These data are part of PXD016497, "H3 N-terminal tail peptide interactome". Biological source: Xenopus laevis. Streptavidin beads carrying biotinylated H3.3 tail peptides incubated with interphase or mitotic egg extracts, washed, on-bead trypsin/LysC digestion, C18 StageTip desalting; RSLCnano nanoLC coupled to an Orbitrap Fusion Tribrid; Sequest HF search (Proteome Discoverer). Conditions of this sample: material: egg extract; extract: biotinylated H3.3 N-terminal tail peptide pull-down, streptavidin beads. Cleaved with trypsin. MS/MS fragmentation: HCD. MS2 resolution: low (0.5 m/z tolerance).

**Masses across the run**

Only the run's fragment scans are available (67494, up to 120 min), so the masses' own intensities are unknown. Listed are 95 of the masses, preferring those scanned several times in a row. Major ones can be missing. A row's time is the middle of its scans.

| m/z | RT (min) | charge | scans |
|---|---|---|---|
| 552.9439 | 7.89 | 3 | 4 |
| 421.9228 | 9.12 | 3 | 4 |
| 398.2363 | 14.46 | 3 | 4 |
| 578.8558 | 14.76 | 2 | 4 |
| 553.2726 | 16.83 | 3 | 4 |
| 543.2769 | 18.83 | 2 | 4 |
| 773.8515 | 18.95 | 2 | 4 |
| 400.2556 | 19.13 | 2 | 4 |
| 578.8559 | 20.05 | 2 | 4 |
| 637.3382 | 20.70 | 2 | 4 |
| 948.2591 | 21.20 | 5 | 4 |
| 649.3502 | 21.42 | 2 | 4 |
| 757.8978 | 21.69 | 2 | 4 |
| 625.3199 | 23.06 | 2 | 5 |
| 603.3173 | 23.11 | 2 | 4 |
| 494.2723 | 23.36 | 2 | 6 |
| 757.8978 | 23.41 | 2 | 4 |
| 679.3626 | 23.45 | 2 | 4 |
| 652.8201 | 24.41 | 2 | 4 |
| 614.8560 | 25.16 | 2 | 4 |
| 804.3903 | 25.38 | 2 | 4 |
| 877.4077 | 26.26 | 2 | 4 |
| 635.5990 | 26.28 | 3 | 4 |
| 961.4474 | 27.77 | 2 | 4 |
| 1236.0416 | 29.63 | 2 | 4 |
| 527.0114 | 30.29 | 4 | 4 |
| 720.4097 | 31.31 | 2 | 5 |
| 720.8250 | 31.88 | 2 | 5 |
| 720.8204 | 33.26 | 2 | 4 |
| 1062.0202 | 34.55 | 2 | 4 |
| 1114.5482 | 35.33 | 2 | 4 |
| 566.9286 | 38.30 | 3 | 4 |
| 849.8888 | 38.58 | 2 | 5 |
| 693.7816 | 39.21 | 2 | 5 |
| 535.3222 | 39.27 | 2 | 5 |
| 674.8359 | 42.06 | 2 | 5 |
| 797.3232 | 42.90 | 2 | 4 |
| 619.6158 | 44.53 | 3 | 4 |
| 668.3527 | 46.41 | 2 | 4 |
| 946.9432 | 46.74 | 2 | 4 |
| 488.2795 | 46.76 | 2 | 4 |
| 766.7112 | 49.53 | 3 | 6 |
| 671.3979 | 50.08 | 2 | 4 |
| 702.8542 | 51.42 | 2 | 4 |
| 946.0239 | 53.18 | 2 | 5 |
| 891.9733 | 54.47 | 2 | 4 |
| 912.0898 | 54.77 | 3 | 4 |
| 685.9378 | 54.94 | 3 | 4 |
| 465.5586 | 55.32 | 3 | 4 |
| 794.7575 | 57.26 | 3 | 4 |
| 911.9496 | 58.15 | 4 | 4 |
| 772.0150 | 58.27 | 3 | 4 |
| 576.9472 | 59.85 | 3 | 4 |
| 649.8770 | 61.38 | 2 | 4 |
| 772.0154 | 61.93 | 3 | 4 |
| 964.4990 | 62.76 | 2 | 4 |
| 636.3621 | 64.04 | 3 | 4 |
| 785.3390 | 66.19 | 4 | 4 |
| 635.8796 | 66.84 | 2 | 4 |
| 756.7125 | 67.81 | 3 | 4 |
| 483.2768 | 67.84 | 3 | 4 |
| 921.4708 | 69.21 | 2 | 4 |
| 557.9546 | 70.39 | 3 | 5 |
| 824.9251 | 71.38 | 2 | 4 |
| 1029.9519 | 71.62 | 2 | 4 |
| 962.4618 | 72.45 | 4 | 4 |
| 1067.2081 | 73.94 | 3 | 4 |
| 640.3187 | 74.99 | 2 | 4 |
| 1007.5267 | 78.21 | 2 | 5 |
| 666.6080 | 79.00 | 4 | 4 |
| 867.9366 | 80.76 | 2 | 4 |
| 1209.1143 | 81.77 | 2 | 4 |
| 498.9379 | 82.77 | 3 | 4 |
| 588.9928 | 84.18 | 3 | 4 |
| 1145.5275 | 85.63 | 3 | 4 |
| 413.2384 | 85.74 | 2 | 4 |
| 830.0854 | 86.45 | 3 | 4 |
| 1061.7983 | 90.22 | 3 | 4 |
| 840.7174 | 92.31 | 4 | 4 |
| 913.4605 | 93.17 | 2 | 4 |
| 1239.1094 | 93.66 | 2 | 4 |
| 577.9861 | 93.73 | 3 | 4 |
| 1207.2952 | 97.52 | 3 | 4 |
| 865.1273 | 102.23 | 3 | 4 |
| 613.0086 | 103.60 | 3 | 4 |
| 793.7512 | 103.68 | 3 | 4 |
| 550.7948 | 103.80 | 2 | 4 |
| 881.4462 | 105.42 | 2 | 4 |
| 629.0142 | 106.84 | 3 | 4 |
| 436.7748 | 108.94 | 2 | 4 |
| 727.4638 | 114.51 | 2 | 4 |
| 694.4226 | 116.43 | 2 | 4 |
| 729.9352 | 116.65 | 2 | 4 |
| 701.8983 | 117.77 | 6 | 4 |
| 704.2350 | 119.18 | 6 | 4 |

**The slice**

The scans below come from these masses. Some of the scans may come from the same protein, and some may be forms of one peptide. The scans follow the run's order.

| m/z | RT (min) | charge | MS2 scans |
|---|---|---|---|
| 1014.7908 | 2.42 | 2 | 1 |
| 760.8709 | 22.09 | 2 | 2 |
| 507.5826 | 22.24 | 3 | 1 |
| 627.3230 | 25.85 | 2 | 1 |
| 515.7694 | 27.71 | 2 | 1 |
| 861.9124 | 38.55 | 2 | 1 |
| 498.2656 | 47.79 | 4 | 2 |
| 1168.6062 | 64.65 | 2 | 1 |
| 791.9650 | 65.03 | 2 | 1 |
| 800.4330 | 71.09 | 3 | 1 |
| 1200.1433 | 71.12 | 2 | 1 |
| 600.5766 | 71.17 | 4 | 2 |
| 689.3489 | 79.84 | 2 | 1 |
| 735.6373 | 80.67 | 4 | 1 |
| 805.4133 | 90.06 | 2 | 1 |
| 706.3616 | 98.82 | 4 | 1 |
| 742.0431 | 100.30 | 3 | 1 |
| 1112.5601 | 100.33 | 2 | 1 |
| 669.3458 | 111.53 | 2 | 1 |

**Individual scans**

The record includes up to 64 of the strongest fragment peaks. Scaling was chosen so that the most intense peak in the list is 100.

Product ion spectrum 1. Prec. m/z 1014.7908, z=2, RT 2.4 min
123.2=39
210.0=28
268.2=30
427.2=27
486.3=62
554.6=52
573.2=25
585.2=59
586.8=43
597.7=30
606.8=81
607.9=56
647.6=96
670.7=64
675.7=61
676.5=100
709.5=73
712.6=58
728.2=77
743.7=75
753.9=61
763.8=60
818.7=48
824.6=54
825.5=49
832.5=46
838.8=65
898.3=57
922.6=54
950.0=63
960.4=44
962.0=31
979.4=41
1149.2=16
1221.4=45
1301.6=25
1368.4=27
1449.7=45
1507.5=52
Possible identities: none found

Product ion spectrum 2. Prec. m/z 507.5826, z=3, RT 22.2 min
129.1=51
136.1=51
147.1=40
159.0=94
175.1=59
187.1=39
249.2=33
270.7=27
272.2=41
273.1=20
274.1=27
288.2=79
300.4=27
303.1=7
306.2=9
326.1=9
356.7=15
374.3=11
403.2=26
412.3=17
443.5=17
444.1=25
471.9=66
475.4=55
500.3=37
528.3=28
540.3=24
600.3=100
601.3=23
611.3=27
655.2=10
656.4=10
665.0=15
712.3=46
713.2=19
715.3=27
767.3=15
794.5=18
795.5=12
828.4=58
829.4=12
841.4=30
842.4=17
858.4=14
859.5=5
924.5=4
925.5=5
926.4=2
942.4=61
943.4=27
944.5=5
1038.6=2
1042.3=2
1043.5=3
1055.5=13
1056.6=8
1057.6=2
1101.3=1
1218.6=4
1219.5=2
Possible identities:
  SSQYLTETAHDLR [99%]
Protein: Leucine--tRNA ligase, cytoplasmic (lars1.L, Q6AX83)
What each peak is: Y immonium at 136.1; a2 at 147.1; y1 or b2 at 175.1; y4²⁺ at 270.7; y2 at 288.2; b3 at 303.1; y5²⁺ at 306.2; y6²⁺ at 356.7; y3 at 403.2; y7-H2O²⁺ at 412.3; y8²⁺ at 471.9; y9²⁺ at 528.3; y4 at 540.3; y5 at 611.3; b12-H2O²⁺ or y11-H2O²⁺ at 665.0; y6 at 712.3; y6 13C at 713.2; y7 at 841.4; y7 13C at 842.4; y8-H2O at 924.5; y8-NH3 at 925.5; y8-NH3 13C at 926.4; y8 at 942.4; y8 13C at 943.4; y9-NH3 at 1038.6; y9 at 1055.5; y9 13C at 1056.6; y10 at 1218.6; y10 13C at 1219.5

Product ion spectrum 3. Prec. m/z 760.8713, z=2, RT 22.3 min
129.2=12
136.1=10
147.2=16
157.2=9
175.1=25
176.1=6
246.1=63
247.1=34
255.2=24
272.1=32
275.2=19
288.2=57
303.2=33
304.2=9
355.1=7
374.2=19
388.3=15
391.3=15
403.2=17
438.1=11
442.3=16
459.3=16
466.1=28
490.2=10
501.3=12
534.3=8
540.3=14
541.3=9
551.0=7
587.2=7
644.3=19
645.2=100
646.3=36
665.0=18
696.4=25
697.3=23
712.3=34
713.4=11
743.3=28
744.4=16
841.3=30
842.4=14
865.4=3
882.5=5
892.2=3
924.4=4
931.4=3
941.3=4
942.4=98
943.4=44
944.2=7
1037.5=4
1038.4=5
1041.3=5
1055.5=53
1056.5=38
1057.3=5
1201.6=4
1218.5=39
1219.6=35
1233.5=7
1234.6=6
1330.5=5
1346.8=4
The same neutral mass as scan 2, at another charge and at about the same time. Shared peaks include that scan's y2, y3, y4, y6, y7, y8, y9 and y10.
Possible identities:
  SSQYLTETAHDLR [99%]
Protein: Leucine--tRNA ligase, cytoplasmic (lars1.L, Q6AX83)
What each peak is: Y immonium at 136.1; y1-H2O or b2-H2O at 157.2; y1 or b2 at 175.1; a3 at 275.2; y2 at 288.2; b3 at 303.2; y3 at 403.2; a4 at 438.1; b4 at 466.1; y4 at 540.3; y11-H2O²⁺ or b12-H2O²⁺ at 665.0; y6 at 712.3; y6 13C at 713.4; y7 at 841.3; y7 13C at 842.4; a8 at 882.5; b8-H2O at 892.2; y8-H2O at 924.4; y8 at 942.4; y8 13C at 943.4; y9-H2O at 1037.5; y9-NH3 at 1038.4; y9 at 1055.5; y9 13C at 1056.5; y10-NH3 at 1201.6; y10 at 1218.5; y10 13C at 1219.6; b11 at 1233.5; b11 13C at 1234.6

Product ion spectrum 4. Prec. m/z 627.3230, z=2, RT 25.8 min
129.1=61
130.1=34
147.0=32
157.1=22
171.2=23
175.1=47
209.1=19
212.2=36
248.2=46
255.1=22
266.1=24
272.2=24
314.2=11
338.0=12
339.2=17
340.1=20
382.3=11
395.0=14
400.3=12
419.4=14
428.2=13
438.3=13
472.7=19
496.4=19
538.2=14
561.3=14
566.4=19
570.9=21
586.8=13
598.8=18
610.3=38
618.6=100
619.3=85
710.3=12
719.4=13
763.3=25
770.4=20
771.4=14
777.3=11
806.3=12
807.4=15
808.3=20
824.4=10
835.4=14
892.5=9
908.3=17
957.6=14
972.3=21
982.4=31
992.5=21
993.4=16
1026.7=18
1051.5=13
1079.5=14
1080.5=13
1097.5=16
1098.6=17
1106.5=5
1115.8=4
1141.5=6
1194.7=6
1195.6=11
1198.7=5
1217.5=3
Possible identities:
  RDFFLQNASR [99%]
Protein: Calpain-1 catalytic subunit (capn1.L, Q7ZXQ4)
What each peak is: a1 at 129.1; y1-H2O at 157.1; y1 at 175.1; b2-NH3 at 255.1; b2 at 272.2; b3 at 419.4; a4 at 538.2; b4 at 566.4; precursor-H2O²⁺ at 618.6; b6 at 807.4; y7 at 835.4; y8 at 982.4; b8 at 992.5; b8 13C at 993.4; b9 at 1079.5; b9 13C at 1080.5; y9 at 1097.5

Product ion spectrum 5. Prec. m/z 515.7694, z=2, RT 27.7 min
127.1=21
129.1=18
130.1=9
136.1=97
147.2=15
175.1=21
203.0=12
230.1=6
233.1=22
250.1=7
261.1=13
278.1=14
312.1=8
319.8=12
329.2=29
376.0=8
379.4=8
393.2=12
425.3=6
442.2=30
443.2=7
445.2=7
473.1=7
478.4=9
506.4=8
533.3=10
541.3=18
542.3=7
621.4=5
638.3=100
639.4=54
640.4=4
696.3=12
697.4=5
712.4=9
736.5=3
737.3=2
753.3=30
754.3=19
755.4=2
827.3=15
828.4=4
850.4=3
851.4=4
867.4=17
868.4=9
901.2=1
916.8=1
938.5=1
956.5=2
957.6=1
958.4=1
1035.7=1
Possible identities:
  YNDPVLGPR [99%]
Protein: Leucine--tRNA ligase, cytoplasmic (lars1.L, Q6AX83)
What each peak is: y1 at 175.1; a2 at 250.1; b2-NH3 at 261.1; b2 at 278.1; y3-NH3 at 312.1; y6²⁺ at 319.8; y3 at 329.2; b3-NH3 at 376.0; b3 at 393.2; y4 at 442.2; y4 13C at 443.2; b4-NH3 at 473.1; y5 at 541.3; y5 13C at 542.3; y6-NH3 at 621.4; y6 at 638.3; y6 13C at 639.4; y7-NH3 at 736.5; y7 at 753.3; y7 13C at 754.3; y8-NH3 at 850.4; y8 at 867.4; y8 13C at 868.4

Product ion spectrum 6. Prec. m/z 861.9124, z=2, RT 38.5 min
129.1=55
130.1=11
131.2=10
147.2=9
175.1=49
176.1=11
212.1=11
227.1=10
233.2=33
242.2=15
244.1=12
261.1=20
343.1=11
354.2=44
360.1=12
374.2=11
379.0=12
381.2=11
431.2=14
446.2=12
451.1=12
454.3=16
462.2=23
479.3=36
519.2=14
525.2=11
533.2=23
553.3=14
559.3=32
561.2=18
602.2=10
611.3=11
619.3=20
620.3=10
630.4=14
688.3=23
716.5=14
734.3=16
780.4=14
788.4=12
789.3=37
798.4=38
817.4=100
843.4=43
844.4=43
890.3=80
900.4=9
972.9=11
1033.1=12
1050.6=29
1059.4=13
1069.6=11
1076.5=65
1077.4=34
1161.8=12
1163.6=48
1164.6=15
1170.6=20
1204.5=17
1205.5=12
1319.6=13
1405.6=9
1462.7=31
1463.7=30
Possible identities:
  IFGSNQWTTEQQQR [99%]
Protein: ADP ribosylation factor like GTPase 6 interacting protein 1 S homeolog (arl6ip1.S, Q642Q4)
What each peak is: y1 at 175.1; a2 at 233.2; b2-NH3 at 244.1; b2 at 261.1; y3 at 431.2; y7²⁺ at 446.2; b5 at 519.2; y4 at 559.3; a6 at 619.3; y5 at 688.3; y6 at 789.3; y7 at 890.3; y8-NH3 at 1059.4; y8 at 1076.5; y8 13C at 1077.4; y9 at 1204.5; y9 13C at 1205.5; y11 at 1405.6; y12 at 1462.7; y12 13C at 1463.7

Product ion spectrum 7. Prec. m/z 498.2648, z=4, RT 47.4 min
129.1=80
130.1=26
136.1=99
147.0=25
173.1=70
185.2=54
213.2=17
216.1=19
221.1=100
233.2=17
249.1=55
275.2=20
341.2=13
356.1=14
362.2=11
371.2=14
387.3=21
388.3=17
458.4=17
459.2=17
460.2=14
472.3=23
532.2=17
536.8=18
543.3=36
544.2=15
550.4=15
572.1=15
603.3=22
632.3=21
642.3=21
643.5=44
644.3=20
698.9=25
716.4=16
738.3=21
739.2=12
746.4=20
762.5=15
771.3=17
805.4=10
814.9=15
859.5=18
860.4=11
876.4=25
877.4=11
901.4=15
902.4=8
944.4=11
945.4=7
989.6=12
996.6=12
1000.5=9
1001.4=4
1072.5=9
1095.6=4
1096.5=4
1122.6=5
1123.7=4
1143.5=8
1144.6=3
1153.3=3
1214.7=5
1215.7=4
Possible identities:
  TFISQQAAFHIDLNEKK [99%]
Protein: Leucine--tRNA ligase, cytoplasmic (lars1.L, Q6AX83)
What each peak is: y1-H2O at 129.1; y1 at 147.0; a2 at 221.1; b2 at 249.1; y2 at 275.2; b3 at 362.2; y9²⁺ at 572.1; y11²⁺ at 643.5; y6 at 746.4; y13-H2O²⁺ at 762.5; y13²⁺ at 771.3; y14²⁺ at 814.9; y7 at 859.5; y7 13C at 860.4; y8 at 996.6; y9 at 1143.5; y9 13C at 1144.6; y10 at 1214.7; y10 13C at 1215.7

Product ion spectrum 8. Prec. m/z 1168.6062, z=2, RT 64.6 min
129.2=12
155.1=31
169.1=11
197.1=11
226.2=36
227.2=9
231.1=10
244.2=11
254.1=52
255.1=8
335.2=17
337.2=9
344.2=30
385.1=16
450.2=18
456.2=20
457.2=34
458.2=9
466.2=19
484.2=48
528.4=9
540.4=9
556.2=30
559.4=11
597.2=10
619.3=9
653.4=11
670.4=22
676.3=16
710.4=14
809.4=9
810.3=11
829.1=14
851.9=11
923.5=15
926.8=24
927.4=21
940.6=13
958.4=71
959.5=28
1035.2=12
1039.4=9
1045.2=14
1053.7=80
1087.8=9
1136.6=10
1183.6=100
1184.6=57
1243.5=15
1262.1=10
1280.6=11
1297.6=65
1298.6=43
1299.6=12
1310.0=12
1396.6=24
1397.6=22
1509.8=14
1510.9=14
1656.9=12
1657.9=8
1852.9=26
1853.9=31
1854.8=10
Possible identities:
  TEPGVPVFLVNPQPANGHFSTK [99%]
Protein: Leucine--tRNA ligase, cytoplasmic (lars1.L, Q6AX83)
What each peak is: y1-H2O at 129.2; b2 at 231.1; y3 at 335.2; b4 at 385.1; a5 at 456.2; b5-H2O at 466.2; b5 at 484.2; y5 at 619.3; y6 at 676.3; b8-H2O at 809.4; b8-NH3 at 810.3; y15²⁺ at 829.1; b9 at 940.6; y9 at 958.4; y9 13C at 959.5; b10 at 1039.4; y20²⁺ at 1053.7; b11-NH3 at 1136.6; y11 at 1183.6; y11 13C at 1184.6; y12-NH3 at 1280.6; y12 at 1297.6; y12 13C at 1298.6; y13 at 1396.6; y13 13C at 1397.6; y14 at 1509.8; y14 13C at 1510.9; y15 at 1656.9; y15 13C at 1657.9; y17 at 1852.9; y17 13C at 1853.9

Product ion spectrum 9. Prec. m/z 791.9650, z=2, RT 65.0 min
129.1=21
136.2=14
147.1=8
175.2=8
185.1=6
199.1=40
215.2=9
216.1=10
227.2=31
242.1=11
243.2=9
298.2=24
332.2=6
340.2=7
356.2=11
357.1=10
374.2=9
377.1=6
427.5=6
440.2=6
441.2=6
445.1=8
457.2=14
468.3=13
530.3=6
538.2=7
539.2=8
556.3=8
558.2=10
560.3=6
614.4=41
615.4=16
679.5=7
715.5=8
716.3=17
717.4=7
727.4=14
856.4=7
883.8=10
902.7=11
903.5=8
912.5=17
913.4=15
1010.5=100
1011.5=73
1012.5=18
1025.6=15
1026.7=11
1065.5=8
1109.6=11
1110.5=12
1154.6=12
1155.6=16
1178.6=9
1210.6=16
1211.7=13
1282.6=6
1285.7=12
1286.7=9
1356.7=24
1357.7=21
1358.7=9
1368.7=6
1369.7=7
Possible identities:
  IIAMELNALPELKK [99%]
Protein: Leucine--tRNA ligase, cytoplasmic (lars1.L, Q6AX83)
What each peak is: y1-H2O at 129.1; y1 at 147.1; a2 at 199.1; b2 at 227.2; b3 at 298.2; y8²⁺ at 457.2; a5 at 530.3; b5 at 558.2; y5 at 614.4; y5 13C at 615.4; y6 at 727.4; b8 at 856.4; y8 at 912.5; y9 at 1025.6; y9 13C at 1026.7; y10 at 1154.6; b11-NH3 at 1178.6; y11 at 1285.7; y11 13C at 1286.7; y12 at 1356.7; y12 13C at 1357.7

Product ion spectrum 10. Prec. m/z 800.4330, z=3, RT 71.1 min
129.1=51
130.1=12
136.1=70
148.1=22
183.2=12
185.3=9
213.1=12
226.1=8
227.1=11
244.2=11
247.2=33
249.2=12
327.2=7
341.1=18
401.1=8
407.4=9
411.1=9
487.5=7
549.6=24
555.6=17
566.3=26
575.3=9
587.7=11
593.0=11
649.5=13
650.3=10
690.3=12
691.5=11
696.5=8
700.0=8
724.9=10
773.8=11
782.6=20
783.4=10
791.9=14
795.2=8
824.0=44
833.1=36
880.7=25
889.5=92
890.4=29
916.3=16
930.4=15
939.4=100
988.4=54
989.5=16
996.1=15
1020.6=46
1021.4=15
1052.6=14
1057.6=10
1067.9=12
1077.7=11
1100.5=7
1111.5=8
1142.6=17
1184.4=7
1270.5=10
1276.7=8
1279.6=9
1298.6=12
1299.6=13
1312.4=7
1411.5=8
Possible identities:
  KVHVADNGLKTDIGDTLVYIVE [99%]
Protein: Leucine--tRNA ligase, cytoplasmic (lars1.L, Q6AX83)
What each peak is: Y immonium at 136.1; y1 at 148.1; b3²⁺ at 183.2; y2 at 247.2; b8²⁺ at 411.1; b6 at 650.3; b13²⁺ at 696.5; b15²⁺ at 782.6; b16-H2O²⁺ at 824.0; b16²⁺ at 833.1; b17-H2O²⁺ at 880.7; b17²⁺ at 889.5; b18²⁺ at 939.4; b19²⁺ at 1020.6

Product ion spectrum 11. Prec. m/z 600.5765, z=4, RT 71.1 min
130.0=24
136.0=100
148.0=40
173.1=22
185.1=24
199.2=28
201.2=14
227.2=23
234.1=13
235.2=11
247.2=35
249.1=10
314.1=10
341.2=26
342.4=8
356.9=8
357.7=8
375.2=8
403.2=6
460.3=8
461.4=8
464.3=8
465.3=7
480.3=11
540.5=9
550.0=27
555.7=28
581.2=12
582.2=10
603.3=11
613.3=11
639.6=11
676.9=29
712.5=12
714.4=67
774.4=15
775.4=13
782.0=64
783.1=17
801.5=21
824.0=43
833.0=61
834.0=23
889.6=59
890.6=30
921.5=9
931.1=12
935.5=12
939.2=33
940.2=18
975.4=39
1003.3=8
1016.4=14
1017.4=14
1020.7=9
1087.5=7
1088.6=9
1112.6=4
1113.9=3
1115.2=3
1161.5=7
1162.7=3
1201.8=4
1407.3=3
Same neutral mass as scan 10, in a different charge state and at about the same time. Shared peaks include that scan's b16²⁺, b17²⁺, b18²⁺, b19²⁺, y1 and y2.
Possible identities:
  KVHVADNGLKTDIGDTLVYIVE [90%]
Protein: Leucine--tRNA ligase, cytoplasmic (lars1.L, Q6AX83)
What each peak is: y1-H2O at 130.0; Y immonium at 136.0; y1 at 148.0; y2 at 247.2; b4 at 464.3; b16³⁺ at 555.7; b16-H2O²⁺ at 824.0; b16²⁺ at 833.0; b17²⁺ at 889.6; b18²⁺ at 939.2; b19²⁺ at 1020.7

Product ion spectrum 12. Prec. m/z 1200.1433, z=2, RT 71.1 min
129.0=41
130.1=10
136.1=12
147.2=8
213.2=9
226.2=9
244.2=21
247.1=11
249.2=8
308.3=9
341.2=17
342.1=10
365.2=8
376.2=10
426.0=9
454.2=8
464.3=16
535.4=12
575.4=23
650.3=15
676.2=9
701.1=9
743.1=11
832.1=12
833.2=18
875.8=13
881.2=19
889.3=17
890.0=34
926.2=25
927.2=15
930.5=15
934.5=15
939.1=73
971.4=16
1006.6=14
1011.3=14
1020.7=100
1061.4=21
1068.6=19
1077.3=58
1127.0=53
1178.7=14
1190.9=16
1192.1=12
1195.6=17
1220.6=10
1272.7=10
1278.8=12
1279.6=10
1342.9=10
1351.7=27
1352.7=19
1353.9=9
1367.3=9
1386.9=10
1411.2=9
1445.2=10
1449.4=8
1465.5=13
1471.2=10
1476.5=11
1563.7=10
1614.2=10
Same neutral mass as scan 11, in a different charge state and at about the same time. Recurring here: that scan's b4, b16²⁺, b18²⁺, b19²⁺ and y2.
Possible identities:
  KVHVADNGLKTDIGDTLVYIVE [99%]
Protein: Leucine--tRNA ligase, cytoplasmic (lars1.L, Q6AX83)
What each peak is: Y immonium at 136.1; y2 at 247.1; b3 at 365.2; b4 at 464.3; b5 at 535.4; b6 at 650.3; b16²⁺ at 833.2; y16²⁺ at 875.8; b9 at 934.5; b18²⁺ at 939.1; b19²⁺ at 1020.7; b20²⁺ at 1077.3; b21²⁺ or y21-H2O²⁺ at 1127.0; precursor-H2O²⁺ at 1190.9; b12 at 1278.8; b12 13C at 1279.6; b15 at 1563.7

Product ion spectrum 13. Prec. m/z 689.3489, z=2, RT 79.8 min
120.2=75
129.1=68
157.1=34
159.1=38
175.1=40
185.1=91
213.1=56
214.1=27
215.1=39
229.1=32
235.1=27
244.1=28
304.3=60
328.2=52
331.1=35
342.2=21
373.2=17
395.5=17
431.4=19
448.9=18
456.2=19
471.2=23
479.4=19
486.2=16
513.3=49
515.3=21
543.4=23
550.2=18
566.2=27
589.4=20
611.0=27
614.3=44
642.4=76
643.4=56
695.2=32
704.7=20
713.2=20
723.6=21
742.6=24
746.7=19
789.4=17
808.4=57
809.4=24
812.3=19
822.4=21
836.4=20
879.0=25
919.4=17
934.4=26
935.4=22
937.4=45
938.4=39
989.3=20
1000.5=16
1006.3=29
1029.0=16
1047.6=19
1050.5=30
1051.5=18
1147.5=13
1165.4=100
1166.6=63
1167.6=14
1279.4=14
Possible identities:
  VLDLELEFDER [99%]
Protein: Leucine--tRNA ligase, cytoplasmic (lars1.L, Q6AX83)
What each peak is: F immonium at 120.2; y1-H2O at 157.1; y1 at 175.1; a2 at 185.1; b2 at 213.1; y2 at 304.3; b3 at 328.2; y4 at 566.2; y5 at 695.2; y6 at 808.4; y6 13C at 809.4; b7 at 812.3; y7-H2O at 919.4; y7 at 937.4; y8 at 1050.5; y8 13C at 1051.5; y9-H2O at 1147.5; y9 at 1165.4; y9 13C at 1166.6

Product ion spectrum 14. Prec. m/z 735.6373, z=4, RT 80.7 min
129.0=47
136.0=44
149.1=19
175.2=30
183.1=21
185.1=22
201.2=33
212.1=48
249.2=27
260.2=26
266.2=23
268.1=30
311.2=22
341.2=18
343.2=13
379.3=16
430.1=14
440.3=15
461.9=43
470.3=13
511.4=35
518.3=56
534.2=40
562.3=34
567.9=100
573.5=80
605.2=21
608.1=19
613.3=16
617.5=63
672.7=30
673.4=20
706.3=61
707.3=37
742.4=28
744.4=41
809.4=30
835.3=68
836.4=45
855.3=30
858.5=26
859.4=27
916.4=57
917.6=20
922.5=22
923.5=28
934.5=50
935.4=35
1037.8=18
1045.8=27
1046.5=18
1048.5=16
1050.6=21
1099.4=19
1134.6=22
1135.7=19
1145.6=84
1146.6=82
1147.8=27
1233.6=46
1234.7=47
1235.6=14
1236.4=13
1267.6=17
Possible identities:
  HKLPPGEYIVVPSTFEPNVEGDFVIR [99%]
Protein: Calpain-1 catalytic subunit (capn1.L, Q7ZXQ4)
What each peak is: Y immonium at 136.0; y1 at 175.2; b2-NH3 at 249.2; b2 at 266.2; b3 at 379.3; b8²⁺ at 461.9; b9²⁺ at 518.3; y4 at 534.2; b10²⁺ at 567.9; b5 or y10²⁺ at 573.5; b6-NH3 at 613.3; b11²⁺ at 617.5; y6 at 706.3; b7-NH3 at 742.4; y7 at 835.3; y7 13C at 836.4; b8 at 922.5; y8 at 934.5; y8 13C at 935.4; y9 at 1048.5; b10 at 1134.6; b10 13C at 1135.7; y10 at 1145.6; b11 at 1233.6

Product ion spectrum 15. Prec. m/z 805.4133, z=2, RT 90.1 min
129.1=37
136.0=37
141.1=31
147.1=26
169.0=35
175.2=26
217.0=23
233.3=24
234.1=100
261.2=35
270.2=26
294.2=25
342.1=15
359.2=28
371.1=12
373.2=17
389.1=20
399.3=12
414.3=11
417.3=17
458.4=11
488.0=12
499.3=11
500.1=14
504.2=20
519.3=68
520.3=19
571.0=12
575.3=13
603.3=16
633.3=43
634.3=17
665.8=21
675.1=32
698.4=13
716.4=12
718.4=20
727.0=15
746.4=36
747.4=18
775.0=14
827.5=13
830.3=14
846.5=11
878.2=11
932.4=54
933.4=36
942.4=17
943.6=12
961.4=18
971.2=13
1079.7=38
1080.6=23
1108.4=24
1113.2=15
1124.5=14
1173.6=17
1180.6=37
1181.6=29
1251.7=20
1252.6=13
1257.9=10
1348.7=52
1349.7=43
Possible identities:
  NFPATFWINPQFK [99%]
Protein: Calpain-1 catalytic subunit (capn1.L, Q7ZXQ4)
What each peak is: y1-H2O at 129.1; y1 at 147.1; a2 at 234.1; y2 at 294.2; b3-NH3 at 342.1; b3 at 359.2; y4 at 519.3; y4 13C at 520.3; y5 at 633.3; y5 13C at 634.3; y11²⁺ at 675.1; y6 at 746.4; y6 13C at 747.4; b7-H2O at 846.5; y7 at 932.4; y7 13C at 933.4; y8 at 1079.7; y8 13C at 1080.6; y9 at 1180.6; y9 13C at 1181.6; y10 at 1251.7; y10 13C at 1252.6; y11 at 1348.7; y11 13C at 1349.7

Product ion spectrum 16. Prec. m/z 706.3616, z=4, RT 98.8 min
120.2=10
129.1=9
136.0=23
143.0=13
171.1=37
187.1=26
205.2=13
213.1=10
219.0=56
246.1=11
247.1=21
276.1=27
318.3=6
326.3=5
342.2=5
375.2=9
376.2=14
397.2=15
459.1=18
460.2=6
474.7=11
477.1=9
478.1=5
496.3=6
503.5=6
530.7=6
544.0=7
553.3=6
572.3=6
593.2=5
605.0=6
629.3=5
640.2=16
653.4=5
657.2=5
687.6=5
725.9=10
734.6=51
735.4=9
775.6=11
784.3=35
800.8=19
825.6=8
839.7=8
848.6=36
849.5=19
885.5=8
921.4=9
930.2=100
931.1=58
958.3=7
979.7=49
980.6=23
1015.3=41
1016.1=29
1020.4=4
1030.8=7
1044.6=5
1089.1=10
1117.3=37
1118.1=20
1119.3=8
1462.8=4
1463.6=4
Possible identities:
  DMETIGFAVYEVPREFLGQSGVHLK [99%]
Protein: Calpain-1 catalytic subunit (capn1.L, Q7ZXQ4)
What each peak is: F immonium at 120.2; y1-H2O at 129.1; Y immonium at 136.0; a2 at 219.0; b2 at 247.1; b3 at 376.2; y3 at 397.2; b4-H2O at 459.1; b4-H2O 13C at 460.2; b4 at 477.1; y4 at 496.3; y5 at 553.3; b5-H2O at 572.3; b6-H2O at 629.3; y6 at 640.2; y17³⁺ at 653.4; y13²⁺ at 734.6; y14²⁺ at 784.3; y8 at 825.6; y15-H2O²⁺ at 839.7; y15²⁺ at 848.6; y16²⁺ at 930.2; y17²⁺ at 979.7; y18²⁺ at 1015.3; y20²⁺ at 1117.3

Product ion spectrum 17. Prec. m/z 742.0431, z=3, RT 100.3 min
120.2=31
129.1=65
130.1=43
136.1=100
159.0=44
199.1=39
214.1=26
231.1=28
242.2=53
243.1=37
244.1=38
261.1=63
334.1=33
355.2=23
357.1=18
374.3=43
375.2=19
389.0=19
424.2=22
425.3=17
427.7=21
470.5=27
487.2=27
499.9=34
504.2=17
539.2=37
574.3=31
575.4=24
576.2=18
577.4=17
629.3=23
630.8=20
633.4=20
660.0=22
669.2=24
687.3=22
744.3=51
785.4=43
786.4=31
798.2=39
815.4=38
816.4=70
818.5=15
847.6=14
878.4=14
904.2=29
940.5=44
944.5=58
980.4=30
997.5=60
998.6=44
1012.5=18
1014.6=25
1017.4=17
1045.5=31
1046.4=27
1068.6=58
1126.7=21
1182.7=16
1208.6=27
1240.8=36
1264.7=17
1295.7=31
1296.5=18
Possible identities:
  QLAGADMEISYTELQSILNK [99%]
Protein: Calpain-1 catalytic subunit (capn1.L, Q7ZXQ4)
What each peak is: y1-H2O at 129.1; Y immonium at 136.1; a2 at 214.1; b2 at 242.2; y2 at 261.1; y3-NH3 at 357.1; y3 at 374.3; b5-NH3 at 424.2; y4 at 487.2; b10-H2O²⁺ at 499.9; b6-NH3 at 539.2; y5 at 574.3; b7-H2O at 669.2; b7 at 687.3; y7 at 815.4; b8 at 816.4; y8 at 944.5; y9 at 1045.5; y10 at 1208.6; y11 at 1295.7; y11 13C at 1296.5

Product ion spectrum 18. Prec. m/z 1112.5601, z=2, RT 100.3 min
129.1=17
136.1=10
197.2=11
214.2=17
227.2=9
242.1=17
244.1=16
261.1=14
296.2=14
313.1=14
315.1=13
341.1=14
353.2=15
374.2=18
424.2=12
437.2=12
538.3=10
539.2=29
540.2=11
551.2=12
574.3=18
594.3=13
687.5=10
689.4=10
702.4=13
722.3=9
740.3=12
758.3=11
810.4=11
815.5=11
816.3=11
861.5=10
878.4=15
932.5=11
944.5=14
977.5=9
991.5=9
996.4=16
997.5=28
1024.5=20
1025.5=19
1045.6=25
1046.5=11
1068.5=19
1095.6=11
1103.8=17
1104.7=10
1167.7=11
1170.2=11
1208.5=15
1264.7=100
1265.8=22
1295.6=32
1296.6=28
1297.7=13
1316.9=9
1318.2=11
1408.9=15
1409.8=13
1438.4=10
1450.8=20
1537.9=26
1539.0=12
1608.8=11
Same neutral mass as scan 17, in a different charge state and at about the same time. The peaks in common include scan 17's y2, y3, y5, y7, y8, y9, y10 and y11.
Possible identities:
  QLAGADMEISYTELQSILNK [99%]
Protein: Calpain-1 catalytic subunit (capn1.L, Q7ZXQ4)
What each peak is: y1-H2O at 129.1; Y immonium at 136.1; a2 at 214.2; b2 at 242.1; y2-NH3 at 244.1; y2 at 261.1; b3-NH3 at 296.2; b3 at 313.1; b4-NH3 at 353.2; y3 at 374.2; b5-NH3 at 424.2; b6-H2O at 538.3; b6-NH3 at 539.2; b6-NH3 13C at 540.2; y5 at 574.3; y6 at 702.4; y7 at 815.5; b8 at 816.3; y8 at 944.5; y9 at 1045.6; y9 13C at 1046.5; precursor-H2O²⁺ at 1103.8; y10 at 1208.5; y11 at 1295.6; y11 13C at 1296.6; y12 at 1408.9; y12 13C at 1409.8; y13 at 1537.9; y13 13C at 1539.0

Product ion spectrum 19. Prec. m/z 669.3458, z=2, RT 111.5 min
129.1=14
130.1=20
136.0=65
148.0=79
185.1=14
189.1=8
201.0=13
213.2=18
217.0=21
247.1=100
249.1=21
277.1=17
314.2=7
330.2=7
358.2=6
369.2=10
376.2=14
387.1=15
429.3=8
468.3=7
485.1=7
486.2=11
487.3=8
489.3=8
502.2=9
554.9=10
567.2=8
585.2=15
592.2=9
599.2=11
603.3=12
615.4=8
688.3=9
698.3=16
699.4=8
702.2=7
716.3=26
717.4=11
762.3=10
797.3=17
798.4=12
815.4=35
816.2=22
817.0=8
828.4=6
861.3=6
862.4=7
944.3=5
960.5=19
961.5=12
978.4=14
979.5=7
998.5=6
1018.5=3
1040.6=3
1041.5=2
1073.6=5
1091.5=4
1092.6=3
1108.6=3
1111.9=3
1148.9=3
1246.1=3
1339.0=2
Against scan 12, the neutral mass is about 1061.59 Da lighter. Recurring here: scan 12's y2. Moved by the same mass: scan 12's b12 to 217.0 (b2 here), b15 to 502.2 (b5 here).
Possible identities:
  TDIGDTLVYIVE [99%]
Protein: Leucine--tRNA ligase, cytoplasmic (lars1.L, Q6AX83)
What each peak is: y1-H2O at 130.1; Y immonium at 136.0; y1 at 148.0; a2 at 189.1; b2 at 217.0; y2 at 247.1; b3 at 330.2; b4-H2O at 369.2; b4 at 387.1; b5 at 502.2; b6-H2O at 585.2; b6 at 603.3; b7-H2O at 698.3; b7-H2O 13C at 699.4; b7 at 716.3; b8-H2O at 797.3; b8 at 815.4; b8 13C at 816.2; b9-H2O at 960.5; b9-H2O 13C at 961.5; b9 at 978.4; b9 13C at 979.5; b10-H2O at 1073.6; b10 at 1091.5; b10 13C at 1092.6

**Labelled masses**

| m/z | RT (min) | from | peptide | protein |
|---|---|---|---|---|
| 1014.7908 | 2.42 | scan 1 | unknown | - |
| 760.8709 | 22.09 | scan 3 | SSQYLTETAHDLR | lars1.L |
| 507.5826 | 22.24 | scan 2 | SSQYLTETAHDLR | lars1.L |
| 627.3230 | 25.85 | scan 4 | RDFFLQNASR | capn1.L |
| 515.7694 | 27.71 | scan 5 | YNDPVLGPR | lars1.L |
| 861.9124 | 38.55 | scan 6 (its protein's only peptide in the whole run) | IFGSNQWTTEQQQR | arl6ip1.S (rests on one peptide) |
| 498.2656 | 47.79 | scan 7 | TFISQQAAFHIDLNEKK | lars1.L |
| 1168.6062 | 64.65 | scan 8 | TEPGVPVFLVNPQPANGHFSTK | lars1.L |
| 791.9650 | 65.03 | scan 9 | IIAMELNALPELKK | lars1.L |
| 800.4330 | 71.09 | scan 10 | KVHVADNGLKTDIGDTLVYIVE | lars1.L |
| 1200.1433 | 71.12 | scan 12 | KVHVADNGLKTDIGDTLVYIVE | lars1.L |
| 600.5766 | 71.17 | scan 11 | KVHVADNGLKTDIGDTLVYIVE | lars1.L |
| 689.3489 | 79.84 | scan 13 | VLDLELEFDER | lars1.L |
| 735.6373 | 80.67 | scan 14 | HKLPPGEYIVVPSTFEPNVEGDFVIR | capn1.L |
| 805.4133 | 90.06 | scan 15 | NFPATFWINPQFK | capn1.L |
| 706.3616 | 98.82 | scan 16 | DMETIGFAVYEVPREFLGQSGVHLK | capn1.L |
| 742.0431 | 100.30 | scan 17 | QLAGADMEISYTELQSILNK | capn1.L |
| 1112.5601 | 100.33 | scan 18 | QLAGADMEISYTELQSILNK | capn1.L |
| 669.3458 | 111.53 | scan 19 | TDIGDTLVYIVE | lars1.L |

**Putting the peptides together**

- Scans 2, 3, 5, 7, 8, 9, 10, 11, 12, 13 and 19: 8 peptides of Leucine--tRNA ligase, cytoplasmic (lars1.L, Q6AX83). These scans cover residues 900-912, 973-986, 1009-1019, 1065-1086, 1120-1128 and 1141-1178 of its 1178 residues.
- Scans 4, 14, 15, 16, 17 and 18: 5 peptides of Calpain-1 catalytic subunit (capn1.L, Q7ZXQ4). These scans cover residues 386-398, 436-470, 486-511 and 552-571 of its 713 residues.